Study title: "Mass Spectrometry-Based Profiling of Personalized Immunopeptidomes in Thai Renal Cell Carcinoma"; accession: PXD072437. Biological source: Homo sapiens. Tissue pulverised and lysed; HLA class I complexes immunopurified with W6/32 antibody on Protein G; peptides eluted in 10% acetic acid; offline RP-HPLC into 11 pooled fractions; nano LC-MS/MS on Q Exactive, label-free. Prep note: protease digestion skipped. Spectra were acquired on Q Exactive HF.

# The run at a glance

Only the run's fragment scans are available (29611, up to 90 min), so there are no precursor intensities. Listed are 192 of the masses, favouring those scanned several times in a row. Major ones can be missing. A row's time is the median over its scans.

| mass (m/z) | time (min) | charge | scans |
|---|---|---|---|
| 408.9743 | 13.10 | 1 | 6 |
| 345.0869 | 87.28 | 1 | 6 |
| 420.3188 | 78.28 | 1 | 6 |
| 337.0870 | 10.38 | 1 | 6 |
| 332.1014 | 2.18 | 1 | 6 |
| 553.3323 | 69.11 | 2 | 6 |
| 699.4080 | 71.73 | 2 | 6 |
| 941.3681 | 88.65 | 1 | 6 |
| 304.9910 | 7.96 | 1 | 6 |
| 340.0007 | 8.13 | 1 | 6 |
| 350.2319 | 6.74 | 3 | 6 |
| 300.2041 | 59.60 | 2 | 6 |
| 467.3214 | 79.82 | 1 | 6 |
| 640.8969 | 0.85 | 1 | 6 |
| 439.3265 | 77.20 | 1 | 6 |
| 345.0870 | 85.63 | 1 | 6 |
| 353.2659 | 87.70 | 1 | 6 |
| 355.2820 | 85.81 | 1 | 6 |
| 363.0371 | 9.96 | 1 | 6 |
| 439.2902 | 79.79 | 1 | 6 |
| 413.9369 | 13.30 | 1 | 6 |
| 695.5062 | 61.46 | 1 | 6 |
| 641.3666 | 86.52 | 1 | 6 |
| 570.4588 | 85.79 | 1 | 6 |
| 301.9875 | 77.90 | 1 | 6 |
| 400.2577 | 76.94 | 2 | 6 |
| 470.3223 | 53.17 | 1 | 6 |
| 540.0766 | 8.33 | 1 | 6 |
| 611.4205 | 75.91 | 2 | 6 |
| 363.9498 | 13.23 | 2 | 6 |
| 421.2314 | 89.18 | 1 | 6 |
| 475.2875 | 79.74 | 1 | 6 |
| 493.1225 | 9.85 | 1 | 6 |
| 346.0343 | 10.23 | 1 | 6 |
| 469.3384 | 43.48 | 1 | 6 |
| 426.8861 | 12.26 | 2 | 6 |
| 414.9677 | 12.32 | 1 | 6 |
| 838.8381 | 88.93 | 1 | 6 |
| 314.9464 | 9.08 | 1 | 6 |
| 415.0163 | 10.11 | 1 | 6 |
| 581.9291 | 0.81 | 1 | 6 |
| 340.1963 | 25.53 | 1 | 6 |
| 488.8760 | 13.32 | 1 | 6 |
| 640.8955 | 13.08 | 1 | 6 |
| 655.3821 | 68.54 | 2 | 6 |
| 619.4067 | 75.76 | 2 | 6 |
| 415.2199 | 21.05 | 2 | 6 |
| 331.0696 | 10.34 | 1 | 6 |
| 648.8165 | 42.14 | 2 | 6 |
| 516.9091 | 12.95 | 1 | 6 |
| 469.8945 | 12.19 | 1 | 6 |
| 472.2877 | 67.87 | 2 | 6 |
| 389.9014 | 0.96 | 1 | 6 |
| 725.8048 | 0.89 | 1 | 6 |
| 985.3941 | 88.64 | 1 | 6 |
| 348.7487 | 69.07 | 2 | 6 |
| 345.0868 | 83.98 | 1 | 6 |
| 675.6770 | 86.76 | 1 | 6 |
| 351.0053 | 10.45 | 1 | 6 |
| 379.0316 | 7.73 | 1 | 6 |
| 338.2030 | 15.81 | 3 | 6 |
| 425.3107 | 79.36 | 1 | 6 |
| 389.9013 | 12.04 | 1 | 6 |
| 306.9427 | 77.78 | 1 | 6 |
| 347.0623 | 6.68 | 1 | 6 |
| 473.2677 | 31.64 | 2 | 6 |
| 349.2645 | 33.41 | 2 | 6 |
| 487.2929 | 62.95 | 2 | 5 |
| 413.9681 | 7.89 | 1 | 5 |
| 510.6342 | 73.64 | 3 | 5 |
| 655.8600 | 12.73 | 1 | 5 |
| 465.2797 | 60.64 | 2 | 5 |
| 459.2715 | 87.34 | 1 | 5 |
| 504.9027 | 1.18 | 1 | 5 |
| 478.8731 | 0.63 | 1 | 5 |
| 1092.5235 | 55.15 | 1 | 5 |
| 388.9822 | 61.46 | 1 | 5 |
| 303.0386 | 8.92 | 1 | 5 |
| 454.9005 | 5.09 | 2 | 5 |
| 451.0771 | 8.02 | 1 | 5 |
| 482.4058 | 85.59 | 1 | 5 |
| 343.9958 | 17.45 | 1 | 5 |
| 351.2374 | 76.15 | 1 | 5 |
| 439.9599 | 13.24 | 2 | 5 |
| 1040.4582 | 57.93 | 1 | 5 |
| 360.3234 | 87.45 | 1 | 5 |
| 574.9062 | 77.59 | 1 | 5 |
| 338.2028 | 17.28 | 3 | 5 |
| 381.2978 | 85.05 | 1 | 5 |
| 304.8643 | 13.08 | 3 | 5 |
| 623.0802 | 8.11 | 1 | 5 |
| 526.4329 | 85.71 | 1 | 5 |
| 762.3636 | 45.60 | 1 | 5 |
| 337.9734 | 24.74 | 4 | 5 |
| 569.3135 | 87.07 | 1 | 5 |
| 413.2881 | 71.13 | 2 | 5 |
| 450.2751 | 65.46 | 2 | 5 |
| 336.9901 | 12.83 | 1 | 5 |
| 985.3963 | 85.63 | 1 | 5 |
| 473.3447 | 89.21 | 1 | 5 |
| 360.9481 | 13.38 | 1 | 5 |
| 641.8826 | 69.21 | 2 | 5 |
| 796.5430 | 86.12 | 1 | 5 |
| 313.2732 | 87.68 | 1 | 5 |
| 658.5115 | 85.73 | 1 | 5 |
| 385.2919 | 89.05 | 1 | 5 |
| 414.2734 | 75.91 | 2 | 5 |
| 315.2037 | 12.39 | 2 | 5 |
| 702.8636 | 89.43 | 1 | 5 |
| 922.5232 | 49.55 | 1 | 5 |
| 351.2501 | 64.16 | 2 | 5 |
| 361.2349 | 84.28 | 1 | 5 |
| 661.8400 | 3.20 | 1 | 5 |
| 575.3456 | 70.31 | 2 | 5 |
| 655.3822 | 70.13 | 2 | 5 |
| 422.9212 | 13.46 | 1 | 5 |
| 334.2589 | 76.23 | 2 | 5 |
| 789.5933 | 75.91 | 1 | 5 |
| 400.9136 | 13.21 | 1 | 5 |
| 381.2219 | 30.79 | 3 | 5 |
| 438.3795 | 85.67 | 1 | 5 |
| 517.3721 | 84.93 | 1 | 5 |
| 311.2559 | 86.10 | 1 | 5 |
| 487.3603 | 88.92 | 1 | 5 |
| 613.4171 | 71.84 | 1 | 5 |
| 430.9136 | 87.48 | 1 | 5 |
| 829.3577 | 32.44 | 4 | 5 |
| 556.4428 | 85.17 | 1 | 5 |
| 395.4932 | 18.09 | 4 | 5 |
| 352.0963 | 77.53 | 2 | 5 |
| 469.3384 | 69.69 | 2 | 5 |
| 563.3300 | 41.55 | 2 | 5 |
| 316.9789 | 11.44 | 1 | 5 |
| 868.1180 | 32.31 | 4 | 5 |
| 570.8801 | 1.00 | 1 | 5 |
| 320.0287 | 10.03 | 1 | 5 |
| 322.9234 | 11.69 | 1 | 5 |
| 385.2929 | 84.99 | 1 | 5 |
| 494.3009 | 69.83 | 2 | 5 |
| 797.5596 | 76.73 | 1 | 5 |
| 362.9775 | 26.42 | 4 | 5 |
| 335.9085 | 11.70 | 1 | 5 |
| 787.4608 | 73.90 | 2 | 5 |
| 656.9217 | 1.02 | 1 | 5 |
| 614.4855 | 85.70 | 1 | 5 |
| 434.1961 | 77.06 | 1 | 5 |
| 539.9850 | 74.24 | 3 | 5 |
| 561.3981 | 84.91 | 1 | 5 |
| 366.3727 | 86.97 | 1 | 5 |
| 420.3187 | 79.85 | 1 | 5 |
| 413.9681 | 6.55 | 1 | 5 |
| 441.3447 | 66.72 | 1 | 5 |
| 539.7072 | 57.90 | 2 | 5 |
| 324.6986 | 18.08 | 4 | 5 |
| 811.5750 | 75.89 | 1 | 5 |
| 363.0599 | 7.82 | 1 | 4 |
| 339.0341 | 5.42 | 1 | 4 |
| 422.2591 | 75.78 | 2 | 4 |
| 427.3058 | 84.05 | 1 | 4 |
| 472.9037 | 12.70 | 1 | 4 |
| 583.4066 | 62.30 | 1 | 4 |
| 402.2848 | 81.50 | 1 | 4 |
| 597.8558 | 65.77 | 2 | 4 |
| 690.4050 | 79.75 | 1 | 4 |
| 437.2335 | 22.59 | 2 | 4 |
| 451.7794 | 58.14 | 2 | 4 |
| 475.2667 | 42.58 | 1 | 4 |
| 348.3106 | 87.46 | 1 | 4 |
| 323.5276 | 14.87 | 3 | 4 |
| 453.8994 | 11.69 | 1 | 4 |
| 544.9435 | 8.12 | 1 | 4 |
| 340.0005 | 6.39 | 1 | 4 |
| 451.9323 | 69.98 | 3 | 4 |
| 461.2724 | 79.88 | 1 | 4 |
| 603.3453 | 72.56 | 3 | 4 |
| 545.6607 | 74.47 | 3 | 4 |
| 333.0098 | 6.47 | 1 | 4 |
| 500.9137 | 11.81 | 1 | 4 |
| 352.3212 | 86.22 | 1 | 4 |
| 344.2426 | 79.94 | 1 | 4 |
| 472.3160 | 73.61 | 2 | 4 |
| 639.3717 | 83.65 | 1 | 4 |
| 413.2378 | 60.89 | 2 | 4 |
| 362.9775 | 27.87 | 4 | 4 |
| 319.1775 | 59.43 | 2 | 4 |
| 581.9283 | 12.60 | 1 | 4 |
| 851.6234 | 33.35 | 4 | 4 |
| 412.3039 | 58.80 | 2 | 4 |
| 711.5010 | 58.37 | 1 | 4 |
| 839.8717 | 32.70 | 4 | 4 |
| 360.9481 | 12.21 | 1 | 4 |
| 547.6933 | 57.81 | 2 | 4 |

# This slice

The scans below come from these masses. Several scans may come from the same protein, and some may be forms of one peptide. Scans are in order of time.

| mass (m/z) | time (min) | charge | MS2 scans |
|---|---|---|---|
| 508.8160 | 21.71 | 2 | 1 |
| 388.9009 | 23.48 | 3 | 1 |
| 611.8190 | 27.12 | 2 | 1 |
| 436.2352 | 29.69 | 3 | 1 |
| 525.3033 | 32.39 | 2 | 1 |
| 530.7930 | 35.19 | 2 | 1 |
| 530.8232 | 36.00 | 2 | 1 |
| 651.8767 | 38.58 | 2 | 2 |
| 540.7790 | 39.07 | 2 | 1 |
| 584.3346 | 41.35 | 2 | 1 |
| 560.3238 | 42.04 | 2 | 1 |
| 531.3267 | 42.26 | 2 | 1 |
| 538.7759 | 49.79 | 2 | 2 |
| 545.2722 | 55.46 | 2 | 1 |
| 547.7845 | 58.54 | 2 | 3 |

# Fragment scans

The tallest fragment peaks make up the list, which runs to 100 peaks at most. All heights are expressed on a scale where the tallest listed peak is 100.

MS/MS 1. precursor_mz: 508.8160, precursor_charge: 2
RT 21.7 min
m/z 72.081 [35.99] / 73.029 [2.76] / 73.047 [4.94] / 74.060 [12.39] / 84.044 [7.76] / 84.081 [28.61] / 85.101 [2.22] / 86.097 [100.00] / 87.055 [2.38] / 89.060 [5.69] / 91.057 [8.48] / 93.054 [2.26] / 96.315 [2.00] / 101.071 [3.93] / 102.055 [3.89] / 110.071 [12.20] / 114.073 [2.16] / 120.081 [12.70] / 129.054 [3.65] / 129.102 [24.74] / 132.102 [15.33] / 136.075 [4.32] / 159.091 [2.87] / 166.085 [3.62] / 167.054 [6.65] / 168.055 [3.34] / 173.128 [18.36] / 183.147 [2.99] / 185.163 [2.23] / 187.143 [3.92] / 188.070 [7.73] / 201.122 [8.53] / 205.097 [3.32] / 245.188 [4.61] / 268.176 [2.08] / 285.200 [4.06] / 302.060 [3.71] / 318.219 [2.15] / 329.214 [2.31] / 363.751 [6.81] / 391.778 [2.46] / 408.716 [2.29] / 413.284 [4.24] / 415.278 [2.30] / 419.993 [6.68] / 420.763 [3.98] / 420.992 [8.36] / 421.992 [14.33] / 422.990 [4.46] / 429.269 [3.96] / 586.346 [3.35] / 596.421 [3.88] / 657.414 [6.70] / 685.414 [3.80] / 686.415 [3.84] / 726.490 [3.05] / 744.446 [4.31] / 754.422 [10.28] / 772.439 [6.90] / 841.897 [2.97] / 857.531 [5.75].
Assigned peaks:
132.10  y1
245.19  y2
285.20  b2
586.35  b5
685.41  b6
772.44  b7
268.18  b2-NH3
754.42  b7-H2O
657.41  a6
744.45  a7
173.13  int SL-CO
201.12  int SL
205.10  int FG
72.08  imm V
84.08  imm K-NH3
86.10  imm L/I
120.08  imm F
Candidates, best first:
1. KRPFGVSLL 0.99
From: Proteasome subunit alpha type-4 (PSMA4, P25789)

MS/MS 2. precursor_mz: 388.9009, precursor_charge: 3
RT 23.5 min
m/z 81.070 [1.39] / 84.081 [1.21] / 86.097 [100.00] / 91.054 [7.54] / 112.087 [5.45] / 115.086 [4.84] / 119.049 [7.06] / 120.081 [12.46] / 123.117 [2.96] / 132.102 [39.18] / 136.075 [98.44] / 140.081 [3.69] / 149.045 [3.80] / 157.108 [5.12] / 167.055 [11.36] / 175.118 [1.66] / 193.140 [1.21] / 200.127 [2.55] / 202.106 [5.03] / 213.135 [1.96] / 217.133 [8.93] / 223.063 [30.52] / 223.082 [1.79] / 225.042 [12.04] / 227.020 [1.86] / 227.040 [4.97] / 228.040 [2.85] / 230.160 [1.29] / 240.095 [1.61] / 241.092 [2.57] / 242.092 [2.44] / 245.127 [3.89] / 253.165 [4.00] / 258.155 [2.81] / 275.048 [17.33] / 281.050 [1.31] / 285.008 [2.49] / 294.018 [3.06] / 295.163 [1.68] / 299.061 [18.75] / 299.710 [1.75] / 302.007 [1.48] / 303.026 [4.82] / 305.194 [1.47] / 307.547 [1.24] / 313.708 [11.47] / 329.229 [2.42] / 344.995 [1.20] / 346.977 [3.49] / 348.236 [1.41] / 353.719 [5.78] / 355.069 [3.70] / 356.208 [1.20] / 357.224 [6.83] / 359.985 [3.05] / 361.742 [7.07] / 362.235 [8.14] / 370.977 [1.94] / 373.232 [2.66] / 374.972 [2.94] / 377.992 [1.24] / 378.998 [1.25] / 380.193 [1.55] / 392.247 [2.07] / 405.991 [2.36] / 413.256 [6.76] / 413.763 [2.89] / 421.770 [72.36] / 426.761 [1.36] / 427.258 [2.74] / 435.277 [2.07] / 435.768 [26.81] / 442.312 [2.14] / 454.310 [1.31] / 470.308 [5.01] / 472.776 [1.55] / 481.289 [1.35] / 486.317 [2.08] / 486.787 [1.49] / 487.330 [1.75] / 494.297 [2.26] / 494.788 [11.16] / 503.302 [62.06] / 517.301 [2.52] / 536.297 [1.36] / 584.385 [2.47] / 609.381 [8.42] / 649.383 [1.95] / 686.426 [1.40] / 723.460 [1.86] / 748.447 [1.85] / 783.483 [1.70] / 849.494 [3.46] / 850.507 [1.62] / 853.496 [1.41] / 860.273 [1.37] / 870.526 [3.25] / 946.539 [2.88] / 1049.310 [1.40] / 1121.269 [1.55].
Assigned peaks:
132.10  y1
295.16  y2
258.16  b2
357.22  b3
470.31  b4
313.71  b5++
723.46  b6
362.24  b6++
870.53  b7
435.77  b7++
517.30  b8++
609.38  b5-NH3
305.19  b5-NH3++
353.72  b6-NH3++
853.50  b7-NH3
426.76  b7-H2O++
427.26  b7-NH3++
230.16  a2
329.23  a3
442.31  a4
217.13  int PF-CO
245.13  int PF
86.10  imm L/I
112.09  imm R-NH3
120.08  imm F
136.08  imm Y
Candidates, best first:
1. RTVIRPFYL 0.99
From: Galectin-3-binding protein (LGALS3BP, Q08380)

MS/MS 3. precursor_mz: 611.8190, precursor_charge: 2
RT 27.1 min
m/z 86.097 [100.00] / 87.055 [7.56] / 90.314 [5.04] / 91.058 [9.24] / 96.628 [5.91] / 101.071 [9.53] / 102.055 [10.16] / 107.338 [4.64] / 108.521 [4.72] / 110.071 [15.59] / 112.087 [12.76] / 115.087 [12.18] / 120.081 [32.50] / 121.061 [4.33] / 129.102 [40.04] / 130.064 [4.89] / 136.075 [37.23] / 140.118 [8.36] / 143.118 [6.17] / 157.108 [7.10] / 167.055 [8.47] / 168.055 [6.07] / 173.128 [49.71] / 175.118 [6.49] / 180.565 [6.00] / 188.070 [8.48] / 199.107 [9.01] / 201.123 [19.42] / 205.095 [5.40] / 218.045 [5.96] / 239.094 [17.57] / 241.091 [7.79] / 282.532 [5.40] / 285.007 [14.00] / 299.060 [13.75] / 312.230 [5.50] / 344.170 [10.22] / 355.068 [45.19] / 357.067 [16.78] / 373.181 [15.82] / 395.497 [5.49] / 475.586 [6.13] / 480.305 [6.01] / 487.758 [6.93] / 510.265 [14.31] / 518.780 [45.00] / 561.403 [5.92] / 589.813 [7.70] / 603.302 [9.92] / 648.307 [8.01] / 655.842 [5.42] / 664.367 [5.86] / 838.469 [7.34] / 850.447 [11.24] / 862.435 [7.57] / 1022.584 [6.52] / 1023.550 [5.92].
Assigned peaks:
205.10  y1
850.45  y7
373.18  b3
648.31  b6
862.44  b8
344.17  y2-NH3
603.30  parent-NH3++
86.10  imm L/I
112.09  imm R-NH3
120.08  imm F
Candidates, best first:
1. RTDAGFTLRW 0.90
From: Vinculin (VCL, P18206)

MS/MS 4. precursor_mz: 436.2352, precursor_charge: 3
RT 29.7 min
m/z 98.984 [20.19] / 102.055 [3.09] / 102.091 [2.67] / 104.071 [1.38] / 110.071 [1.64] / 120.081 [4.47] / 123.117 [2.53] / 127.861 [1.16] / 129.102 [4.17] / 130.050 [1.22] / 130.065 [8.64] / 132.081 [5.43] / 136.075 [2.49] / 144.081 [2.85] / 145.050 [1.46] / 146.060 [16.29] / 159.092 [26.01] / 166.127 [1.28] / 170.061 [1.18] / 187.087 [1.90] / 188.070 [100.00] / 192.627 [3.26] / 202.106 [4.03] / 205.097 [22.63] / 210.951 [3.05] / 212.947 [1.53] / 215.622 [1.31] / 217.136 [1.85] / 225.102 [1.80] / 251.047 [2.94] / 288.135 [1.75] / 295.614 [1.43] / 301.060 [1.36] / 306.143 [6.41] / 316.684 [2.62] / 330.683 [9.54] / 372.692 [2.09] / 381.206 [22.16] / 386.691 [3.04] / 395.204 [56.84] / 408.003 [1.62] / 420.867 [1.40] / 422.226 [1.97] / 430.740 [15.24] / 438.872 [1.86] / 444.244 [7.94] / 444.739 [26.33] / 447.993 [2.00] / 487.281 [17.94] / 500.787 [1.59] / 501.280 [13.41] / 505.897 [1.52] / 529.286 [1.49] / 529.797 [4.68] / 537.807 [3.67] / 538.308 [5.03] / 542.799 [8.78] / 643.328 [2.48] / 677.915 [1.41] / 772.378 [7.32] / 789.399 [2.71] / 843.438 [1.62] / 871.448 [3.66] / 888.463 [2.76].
Assigned peaks:
205.10  y1
306.14  y2
192.63  b3++
330.68  b5++
789.40  b6
395.20  b6++
888.46  b7
444.74  b7++
501.28  b8++
187.09  y1-H2O
288.14  y2-H2O
643.33  b5-NH3
772.38  b6-NH3
386.69  b6-NH3++
871.45  b7-NH3
542.80  b9-H2O++
102.06  imm E
120.08  imm F
159.09  imm W
Candidates, best first:
1. RARFEEVLTW 0.99
From: Microtubule-actin cross-linking factor 1, isoforms 1/2/3/4/5 (MACF1, Q9UPN3)

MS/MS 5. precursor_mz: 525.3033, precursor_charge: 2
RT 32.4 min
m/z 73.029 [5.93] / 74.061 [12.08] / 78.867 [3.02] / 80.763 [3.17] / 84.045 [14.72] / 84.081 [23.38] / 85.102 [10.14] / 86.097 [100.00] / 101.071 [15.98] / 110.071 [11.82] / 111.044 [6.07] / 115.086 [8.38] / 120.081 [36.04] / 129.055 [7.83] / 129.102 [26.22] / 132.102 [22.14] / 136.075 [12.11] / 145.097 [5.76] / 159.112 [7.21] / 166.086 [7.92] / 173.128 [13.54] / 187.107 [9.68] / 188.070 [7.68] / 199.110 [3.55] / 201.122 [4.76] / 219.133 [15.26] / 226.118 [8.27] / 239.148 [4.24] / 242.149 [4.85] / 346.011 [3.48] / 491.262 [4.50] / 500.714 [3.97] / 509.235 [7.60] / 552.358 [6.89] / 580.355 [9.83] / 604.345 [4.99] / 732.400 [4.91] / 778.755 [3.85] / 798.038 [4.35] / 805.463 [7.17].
Assigned peaks:
132.10  y1
219.13  y2
491.26  b4
604.35  b5
732.40  b6
201.12  y2-H2O
199.11  b2-NH3
159.11  int VS-CO
187.11  int VS
242.15  int QL
84.05  imm Q-NH3
84.08  imm K-NH3
86.10  imm L/I
101.07  imm Q
120.08  imm F
Candidates, best first:
1. KSFQLQVSL 0.99
From: Zinc finger protein 746 (ZNF746, Q6NUN9)

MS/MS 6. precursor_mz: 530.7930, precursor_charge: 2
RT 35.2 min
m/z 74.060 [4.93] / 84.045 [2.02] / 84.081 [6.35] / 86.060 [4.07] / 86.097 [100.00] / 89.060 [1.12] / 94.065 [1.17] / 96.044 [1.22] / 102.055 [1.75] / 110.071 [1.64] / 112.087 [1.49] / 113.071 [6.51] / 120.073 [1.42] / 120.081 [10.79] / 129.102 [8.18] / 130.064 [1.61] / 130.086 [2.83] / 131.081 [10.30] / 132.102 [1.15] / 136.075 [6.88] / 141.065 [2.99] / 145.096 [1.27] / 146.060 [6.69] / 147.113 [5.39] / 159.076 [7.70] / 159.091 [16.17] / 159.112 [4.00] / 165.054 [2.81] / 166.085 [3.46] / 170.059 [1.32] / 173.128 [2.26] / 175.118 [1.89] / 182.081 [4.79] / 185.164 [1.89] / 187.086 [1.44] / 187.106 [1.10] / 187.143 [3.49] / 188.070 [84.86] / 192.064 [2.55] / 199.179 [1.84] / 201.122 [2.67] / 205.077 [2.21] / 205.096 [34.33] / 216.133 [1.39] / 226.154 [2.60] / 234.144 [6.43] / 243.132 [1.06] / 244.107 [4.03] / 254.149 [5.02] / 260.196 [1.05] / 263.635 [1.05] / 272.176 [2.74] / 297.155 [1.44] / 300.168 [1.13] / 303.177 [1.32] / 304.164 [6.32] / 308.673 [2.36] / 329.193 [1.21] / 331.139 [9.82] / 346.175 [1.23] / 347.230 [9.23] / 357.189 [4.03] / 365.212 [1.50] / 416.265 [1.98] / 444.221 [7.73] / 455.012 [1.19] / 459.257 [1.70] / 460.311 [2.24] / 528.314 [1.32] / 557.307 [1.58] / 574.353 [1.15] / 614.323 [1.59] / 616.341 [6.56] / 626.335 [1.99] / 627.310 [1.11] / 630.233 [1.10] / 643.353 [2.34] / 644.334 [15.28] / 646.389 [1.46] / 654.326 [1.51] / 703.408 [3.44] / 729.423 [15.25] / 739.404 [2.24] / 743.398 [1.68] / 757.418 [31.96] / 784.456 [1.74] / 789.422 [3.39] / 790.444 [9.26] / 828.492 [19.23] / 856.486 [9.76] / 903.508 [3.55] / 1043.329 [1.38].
Assigned peaks:
205.10  y1
304.16  y2
159.08  b2
444.22  b4
644.33  b6
757.42  b7
856.49  b8
187.09  y1-H2O
141.07  b2-H2O
627.31  b6-NH3
739.40  b7-H2O
131.08  a2
616.34  a6
729.42  a7
828.49  a8
173.13  int SI-CO
201.12  int SI
74.06  imm T
84.05  imm E-H2O
86.10  imm L/I
102.06  imm E
112.09  imm R-NH3
159.09  imm W
Candidates, best first:
1. GTRESILVW 0.55
2. TARDSILVW 0.30
3. other 0.15

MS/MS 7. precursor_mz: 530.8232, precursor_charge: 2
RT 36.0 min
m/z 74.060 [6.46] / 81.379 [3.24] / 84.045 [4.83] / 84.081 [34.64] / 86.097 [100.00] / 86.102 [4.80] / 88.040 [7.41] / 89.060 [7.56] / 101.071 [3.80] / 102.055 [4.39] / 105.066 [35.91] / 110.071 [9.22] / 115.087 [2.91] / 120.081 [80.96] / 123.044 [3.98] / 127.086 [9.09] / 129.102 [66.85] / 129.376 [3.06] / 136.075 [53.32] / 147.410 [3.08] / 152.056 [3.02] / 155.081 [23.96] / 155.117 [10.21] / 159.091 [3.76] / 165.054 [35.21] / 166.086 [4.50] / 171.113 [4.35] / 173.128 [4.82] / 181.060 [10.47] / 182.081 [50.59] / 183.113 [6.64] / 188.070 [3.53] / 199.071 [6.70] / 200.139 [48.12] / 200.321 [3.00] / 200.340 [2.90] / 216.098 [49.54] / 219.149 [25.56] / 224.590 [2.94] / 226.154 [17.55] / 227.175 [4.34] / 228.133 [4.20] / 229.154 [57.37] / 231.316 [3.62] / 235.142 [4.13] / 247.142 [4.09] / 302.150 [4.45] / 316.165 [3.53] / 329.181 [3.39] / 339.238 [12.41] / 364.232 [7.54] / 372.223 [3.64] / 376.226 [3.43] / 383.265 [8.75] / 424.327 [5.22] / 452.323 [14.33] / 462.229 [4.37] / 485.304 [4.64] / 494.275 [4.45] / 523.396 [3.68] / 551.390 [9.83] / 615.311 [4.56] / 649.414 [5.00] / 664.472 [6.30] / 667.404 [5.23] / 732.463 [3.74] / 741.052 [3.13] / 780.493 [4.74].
Assigned peaks:
182.08  y1
732.46  y6
216.10  b2
329.18  b3
780.49  b7
199.07  b2-NH3
339.24  int LPK
452.32  int LPKL
551.39  int PKLLV
84.05  imm Q-NH3
84.08  imm K-NH3
86.10  imm L/I
101.07  imm Q
136.08  imm Y
Candidates, best first:
1. SQLPKLLVY 0.95
From: Lysosomal acid phosphatase (ACP2, P11117)

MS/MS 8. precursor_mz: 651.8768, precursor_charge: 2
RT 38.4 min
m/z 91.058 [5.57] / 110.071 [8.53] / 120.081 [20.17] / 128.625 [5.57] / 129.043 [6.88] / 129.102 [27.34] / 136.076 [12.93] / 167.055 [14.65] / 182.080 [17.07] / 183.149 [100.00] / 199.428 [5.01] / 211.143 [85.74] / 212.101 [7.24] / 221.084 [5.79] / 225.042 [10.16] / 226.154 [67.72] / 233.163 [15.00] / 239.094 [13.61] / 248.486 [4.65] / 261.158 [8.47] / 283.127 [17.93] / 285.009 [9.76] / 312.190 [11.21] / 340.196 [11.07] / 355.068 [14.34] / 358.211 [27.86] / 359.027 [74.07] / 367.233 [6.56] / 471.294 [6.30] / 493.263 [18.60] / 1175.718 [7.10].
Assigned peaks:
182.08  y1
283.13  y2
493.26  y4
211.14  b2
358.21  b3
471.29  b4
340.20  b3-H2O
183.15  a2
212.10  int NP
226.15  int PK
233.16  int LF-CO
261.16  int LF
312.19  int PIT
120.08  imm F
136.08  imm Y
Candidates, best first:
1. PLFINPKPITY 0.99
From: Sphingolipid delta(4)-desaturase DES1 (DEGS1, O15121)

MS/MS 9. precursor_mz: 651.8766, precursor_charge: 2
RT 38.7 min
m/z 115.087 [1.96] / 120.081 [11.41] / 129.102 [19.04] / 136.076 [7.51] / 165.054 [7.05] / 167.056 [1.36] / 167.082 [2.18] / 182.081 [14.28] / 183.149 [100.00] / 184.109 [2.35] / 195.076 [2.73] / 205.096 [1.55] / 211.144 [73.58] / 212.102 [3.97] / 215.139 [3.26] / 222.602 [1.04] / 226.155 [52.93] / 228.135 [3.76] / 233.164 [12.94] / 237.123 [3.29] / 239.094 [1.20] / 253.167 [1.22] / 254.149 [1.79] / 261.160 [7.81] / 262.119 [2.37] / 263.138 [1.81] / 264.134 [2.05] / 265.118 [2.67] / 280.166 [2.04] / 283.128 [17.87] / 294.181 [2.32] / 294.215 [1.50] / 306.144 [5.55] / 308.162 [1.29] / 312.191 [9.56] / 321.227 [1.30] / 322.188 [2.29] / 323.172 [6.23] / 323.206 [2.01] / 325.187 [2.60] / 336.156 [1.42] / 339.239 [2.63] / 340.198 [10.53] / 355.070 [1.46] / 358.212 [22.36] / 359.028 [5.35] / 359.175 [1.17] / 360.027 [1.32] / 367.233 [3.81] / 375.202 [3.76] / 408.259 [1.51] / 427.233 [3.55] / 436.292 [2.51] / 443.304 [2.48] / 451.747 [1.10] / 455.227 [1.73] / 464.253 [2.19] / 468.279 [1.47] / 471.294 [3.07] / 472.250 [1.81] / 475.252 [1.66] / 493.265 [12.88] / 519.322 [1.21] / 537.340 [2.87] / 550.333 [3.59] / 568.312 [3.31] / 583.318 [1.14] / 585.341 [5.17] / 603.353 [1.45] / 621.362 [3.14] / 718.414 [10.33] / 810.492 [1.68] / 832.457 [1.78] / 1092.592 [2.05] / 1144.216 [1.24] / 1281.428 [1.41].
Same precursor as scan 8 and at about the same time. The peaks in common include scan 8's b2, b3, b4, y1, y2 and y4.
Assigned peaks:
182.08  y1
283.13  y2
493.27  y4
621.36  y5
718.41  y6
832.46  y7
603.35  y10++
211.14  b2
358.21  b3
471.29  b4
585.34  b5
810.49  b7
265.12  y2-H2O
475.25  y4-H2O
340.20  b3-H2O
568.31  b5-NH3
183.15  a2
443.30  a4
184.11  int NP-CO
212.10  int NP
215.14  int IT
226.16  int PK
228.14  int IN
233.16  int LF-CO
261.16  int LF
294.18  int PIT-H2O
312.19  int PIT
323.21  int PKP
325.19  int INP
339.24  int KPI
375.20  int FIN
436.29  int PKPI
537.34  int PKPIT
120.08  imm F
136.08  imm Y
Candidates, best first:
1. PLFINPKPITY 0.99
From: Sphingolipid delta(4)-desaturase DES1 (DEGS1, O15121)

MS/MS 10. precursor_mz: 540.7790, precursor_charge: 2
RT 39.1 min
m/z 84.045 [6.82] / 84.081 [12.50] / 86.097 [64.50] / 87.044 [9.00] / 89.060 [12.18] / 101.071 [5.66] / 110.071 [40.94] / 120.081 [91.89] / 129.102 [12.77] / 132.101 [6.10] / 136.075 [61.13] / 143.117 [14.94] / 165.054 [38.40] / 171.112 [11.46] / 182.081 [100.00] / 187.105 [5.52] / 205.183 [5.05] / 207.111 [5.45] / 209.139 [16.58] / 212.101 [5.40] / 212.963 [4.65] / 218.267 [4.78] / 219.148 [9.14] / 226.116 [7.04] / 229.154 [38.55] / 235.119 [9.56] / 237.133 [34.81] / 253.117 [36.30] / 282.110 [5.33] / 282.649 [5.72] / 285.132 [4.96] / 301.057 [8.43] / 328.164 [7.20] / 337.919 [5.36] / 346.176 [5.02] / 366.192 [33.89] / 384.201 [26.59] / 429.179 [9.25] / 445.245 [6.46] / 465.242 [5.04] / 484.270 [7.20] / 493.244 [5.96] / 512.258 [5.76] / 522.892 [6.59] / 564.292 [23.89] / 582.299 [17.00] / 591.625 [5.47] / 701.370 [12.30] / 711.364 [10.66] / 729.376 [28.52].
Assigned peaks:
182.08  y1
253.12  y2
237.13  b2
384.20  b3
582.30  b5
729.38  b6
366.19  b3-H2O
564.29  b5-H2O
282.65  b5-H2O++
711.36  b6-H2O
209.14  a2
701.37  a6
143.12  int VA-CO
171.11  int VA
328.16  int FPT-H2O
346.18  int FPT
445.25  int VFPT
493.24  int FPTF
110.07  imm H
120.08  imm F
136.08  imm Y
Candidates, best first:
1. HVFPTFVAY 0.99
From: Transmembrane and coiled-coil domain-containing protein 3 (TMCO3, Q6UWJ1)

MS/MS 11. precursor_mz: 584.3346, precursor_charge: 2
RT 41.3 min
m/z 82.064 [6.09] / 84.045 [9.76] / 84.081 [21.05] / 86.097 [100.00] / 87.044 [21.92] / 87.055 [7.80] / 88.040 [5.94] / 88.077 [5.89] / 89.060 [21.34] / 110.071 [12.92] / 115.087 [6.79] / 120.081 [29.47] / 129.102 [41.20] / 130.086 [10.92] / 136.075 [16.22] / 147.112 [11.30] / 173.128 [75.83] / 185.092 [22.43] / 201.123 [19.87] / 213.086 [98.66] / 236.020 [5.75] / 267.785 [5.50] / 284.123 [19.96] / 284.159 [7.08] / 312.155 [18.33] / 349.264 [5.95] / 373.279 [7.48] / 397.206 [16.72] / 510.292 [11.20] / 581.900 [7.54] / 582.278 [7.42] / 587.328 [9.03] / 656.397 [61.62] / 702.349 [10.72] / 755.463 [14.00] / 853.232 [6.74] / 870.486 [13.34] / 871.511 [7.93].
Assigned peaks:
147.11  y1
373.28  y3
656.40  y6
755.46  y7
870.49  y8
201.12  b2
129.10  y1-H2O
130.09  y1-NH3
173.13  a2
185.09  int PD-CO
213.09  int PD
284.12  int PAD
312.16  int PDV
397.21  int PADL
510.29  int PADLL
84.08  imm K-NH3
86.10  imm L/I
88.04  imm D
Candidates, best first:
1. SLPDVPADLLK 0.99
From: Aspartyl/asparaginyl beta-hydroxylase (ASPH, Q12797)

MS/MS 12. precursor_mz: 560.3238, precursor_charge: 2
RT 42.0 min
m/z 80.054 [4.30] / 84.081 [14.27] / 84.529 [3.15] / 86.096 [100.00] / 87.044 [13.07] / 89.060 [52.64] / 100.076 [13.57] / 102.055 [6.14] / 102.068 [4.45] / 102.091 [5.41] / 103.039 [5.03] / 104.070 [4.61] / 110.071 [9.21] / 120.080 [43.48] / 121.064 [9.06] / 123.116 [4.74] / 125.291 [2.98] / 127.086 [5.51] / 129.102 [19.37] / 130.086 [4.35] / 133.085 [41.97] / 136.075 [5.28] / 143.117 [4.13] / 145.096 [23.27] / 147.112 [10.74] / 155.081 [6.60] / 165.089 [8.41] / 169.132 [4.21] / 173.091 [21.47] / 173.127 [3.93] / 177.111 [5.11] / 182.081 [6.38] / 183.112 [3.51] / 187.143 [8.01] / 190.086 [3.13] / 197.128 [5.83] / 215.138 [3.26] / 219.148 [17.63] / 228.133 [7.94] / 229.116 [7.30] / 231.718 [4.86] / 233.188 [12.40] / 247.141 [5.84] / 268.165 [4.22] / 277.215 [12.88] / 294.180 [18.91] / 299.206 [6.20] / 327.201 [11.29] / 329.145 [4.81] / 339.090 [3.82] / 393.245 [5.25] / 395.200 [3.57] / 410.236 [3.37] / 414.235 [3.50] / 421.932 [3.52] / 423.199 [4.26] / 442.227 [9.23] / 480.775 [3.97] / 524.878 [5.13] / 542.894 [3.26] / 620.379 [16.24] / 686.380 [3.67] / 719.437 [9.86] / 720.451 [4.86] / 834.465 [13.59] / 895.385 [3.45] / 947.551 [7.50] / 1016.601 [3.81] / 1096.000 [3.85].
Assigned peaks:
147.11  y1
294.18  y2
393.25  y3
620.38  y6
719.44  y7
834.47  y8
947.55  y9
173.09  b2
129.10  y1-H2O
130.09  y1-NH3
155.08  b2-H2O
268.17  b3-H2O
145.10  a2
228.13  int GGL
327.20  int VGGL
329.15  int DVGG
84.08  imm K-NH3
86.10  imm L/I
120.08  imm F
Candidates, best first:
1. ATLDVGGLVFK 0.99
From: Zinc finger and BTB domain-containing protein 48 (ZBTB48, P10074)

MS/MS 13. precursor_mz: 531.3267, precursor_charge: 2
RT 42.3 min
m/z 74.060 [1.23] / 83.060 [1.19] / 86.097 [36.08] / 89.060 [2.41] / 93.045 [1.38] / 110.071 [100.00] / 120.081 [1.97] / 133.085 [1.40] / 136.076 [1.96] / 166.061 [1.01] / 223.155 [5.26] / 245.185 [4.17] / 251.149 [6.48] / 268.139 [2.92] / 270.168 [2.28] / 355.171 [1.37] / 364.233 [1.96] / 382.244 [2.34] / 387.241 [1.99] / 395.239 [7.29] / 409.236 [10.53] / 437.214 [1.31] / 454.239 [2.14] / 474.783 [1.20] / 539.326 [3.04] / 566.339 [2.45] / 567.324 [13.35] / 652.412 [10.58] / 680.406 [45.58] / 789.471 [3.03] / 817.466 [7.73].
Assigned peaks:
245.19  y2
382.24  y3
268.14  b2
355.17  b3
454.24  b4
567.32  b5
680.41  b6
817.47  b7
409.24  b7++
364.23  y3-H2O
437.21  b4-NH3
539.33  a5
652.41  a6
789.47  a7
223.16  int LH-CO
251.15  int LH
86.10  imm L/I
110.07  imm H
Candidates, best first:
1. [Gln->pyro-Glu]-QRSVILHLL 0.99
From: Oxysterol-binding protein-related protein 11 (OSBPL11, Q9BXB4)

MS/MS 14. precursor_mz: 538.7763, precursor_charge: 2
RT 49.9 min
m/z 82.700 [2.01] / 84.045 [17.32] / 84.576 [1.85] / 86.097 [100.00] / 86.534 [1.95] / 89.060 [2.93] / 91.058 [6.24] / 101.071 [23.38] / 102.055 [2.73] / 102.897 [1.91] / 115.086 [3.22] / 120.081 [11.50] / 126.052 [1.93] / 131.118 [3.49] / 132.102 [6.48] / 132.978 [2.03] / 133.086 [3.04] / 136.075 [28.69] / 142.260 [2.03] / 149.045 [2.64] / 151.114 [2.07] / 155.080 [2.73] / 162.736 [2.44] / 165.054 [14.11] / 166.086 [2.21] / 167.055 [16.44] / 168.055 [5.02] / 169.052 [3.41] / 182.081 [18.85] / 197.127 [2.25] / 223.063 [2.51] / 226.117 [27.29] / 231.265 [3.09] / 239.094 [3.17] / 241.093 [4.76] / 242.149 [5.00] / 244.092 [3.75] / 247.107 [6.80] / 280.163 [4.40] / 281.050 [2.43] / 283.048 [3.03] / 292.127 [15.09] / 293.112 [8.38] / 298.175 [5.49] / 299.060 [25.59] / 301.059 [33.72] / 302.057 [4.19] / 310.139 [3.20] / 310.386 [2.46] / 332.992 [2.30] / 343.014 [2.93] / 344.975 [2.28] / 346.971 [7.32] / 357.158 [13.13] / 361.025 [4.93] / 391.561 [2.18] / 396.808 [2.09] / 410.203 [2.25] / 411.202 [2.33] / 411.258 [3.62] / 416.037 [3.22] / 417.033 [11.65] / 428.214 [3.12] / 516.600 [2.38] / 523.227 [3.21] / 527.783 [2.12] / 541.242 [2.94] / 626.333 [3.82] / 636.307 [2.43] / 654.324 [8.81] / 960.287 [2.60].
Assigned peaks:
182.08  y1
310.14  y2
226.12  b2
357.16  b3
541.24  b5
654.32  b6
292.13  y2-H2O
293.11  y2-NH3
523.23  b5-H2O
626.33  a6
280.16  int PSL-H2O
298.18  int PSL
411.26  int PSLL
84.05  imm Q-NH3
86.10  imm L/I
101.07  imm Q
136.08  imm Y
Candidates, best first:
1. PQMPSLLQY 0.99
From: General transcription factor IIH subunit 3 (GTF2H3, Q13889)

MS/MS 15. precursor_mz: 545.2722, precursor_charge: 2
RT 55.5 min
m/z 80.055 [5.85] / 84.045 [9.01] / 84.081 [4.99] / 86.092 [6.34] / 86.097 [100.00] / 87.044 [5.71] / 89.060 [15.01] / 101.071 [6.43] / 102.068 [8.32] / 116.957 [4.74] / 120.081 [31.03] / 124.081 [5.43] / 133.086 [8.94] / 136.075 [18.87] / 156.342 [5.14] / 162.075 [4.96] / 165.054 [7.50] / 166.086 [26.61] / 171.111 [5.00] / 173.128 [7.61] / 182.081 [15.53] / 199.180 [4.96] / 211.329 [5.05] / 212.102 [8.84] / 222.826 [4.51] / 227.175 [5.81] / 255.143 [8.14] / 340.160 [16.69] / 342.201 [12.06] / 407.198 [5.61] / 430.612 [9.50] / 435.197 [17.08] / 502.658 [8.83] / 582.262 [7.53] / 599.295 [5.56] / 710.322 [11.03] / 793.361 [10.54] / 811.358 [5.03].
Assigned peaks:
166.09  y1
435.20  b4
582.26  b5
710.32  b6
811.36  b7
793.36  b7-H2O
84.05  a1
86.10  imm L/I
101.07  imm Q
120.08  imm F
Candidates, best first:
1. [Gln->pyro-Glu]-QSVHFQTIF 0.99
From: Arginine--tRNA ligase, cytoplasmic (RARS1, P54136)

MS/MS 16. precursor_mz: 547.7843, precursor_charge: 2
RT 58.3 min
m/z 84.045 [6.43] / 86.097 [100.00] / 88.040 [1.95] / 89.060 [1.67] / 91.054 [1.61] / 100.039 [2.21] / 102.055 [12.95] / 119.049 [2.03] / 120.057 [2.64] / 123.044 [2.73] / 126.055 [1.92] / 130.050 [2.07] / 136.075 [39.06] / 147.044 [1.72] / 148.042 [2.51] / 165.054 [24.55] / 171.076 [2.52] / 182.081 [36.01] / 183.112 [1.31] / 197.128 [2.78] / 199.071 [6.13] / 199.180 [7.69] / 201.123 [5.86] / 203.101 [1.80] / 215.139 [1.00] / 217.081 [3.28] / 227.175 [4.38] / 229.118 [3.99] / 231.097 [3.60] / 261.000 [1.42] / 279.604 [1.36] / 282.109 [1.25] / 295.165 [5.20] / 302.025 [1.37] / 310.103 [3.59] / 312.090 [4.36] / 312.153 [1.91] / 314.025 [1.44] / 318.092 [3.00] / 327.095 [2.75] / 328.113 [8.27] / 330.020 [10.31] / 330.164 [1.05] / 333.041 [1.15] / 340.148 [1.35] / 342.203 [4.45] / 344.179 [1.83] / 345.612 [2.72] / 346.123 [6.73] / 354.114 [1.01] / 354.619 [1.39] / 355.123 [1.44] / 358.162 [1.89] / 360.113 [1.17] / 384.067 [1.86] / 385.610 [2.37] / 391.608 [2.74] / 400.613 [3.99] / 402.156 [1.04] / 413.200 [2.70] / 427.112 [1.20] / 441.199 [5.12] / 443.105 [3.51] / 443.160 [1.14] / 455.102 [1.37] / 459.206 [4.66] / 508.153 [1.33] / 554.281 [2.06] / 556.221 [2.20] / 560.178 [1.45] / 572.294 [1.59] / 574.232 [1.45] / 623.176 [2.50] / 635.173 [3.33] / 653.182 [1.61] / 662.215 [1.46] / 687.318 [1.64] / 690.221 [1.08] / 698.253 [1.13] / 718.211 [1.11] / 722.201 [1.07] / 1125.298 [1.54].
Assigned peaks:
182.08  y1
295.17  y2
201.12  b2
330.16  b3
459.21  b4
572.29  b5
687.32  b6
183.11  b2-H2O
312.15  b3-H2O
441.20  b4-H2O
554.28  b5-H2O
199.18  int II-CO
227.18  int II
229.12  int LD
340.15  int ELD-H2O
342.20  int LDI
358.16  int ELD
84.05  imm E-H2O
86.10  imm L/I
88.04  imm D
102.06  imm E
136.08  imm Y
Candidates, best first:
1. SIEELDIIY 0.98
From: Developmentally-regulated GTP-binding protein 1 (DRG1, Q9Y295)

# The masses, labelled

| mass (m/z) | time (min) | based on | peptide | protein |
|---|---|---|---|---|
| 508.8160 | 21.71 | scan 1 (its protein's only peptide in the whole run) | KRPFGVSLL | PSMA4 (rests on one peptide) |
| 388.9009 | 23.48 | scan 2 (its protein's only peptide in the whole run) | RTVIRPFYL | LGALS3BP (rests on one peptide) |
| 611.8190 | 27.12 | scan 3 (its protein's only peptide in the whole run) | RTDAGFTLRW | VCL (rests on one peptide) |
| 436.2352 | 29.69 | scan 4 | RARFEEVLTW | MACF1 |
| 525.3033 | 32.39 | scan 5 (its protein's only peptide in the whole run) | KSFQLQVSL | ZNF746 (rests on one peptide) |
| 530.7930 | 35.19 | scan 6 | GTRESILVW (uncertain) | - |
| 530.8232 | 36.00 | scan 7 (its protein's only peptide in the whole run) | SQLPKLLVY | ACP2 (rests on one peptide) |
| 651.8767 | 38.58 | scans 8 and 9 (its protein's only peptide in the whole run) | PLFINPKPITY | DEGS1 (rests on one peptide) |
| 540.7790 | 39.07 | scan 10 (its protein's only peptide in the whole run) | HVFPTFVAY | TMCO3 (rests on one peptide) |
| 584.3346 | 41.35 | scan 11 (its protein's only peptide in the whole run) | SLPDVPADLLK | ASPH (rests on one peptide) |
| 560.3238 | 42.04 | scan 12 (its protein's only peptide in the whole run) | ATLDVGGLVFK | ZBTB48 (rests on one peptide) |
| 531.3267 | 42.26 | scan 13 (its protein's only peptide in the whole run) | [Gln->pyro-Glu]-QRSVILHLL | OSBPL11 (rests on one peptide) |
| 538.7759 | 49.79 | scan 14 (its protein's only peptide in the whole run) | PQMPSLLQY | GTF2H3 (rests on one peptide) |
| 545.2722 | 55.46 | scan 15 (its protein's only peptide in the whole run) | [Gln->pyro-Glu]-QSVHFQTIF | RARS1 (rests on one peptide) |
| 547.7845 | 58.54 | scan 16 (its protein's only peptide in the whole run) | SIEELDIIY | DRG1 (rests on one peptide) |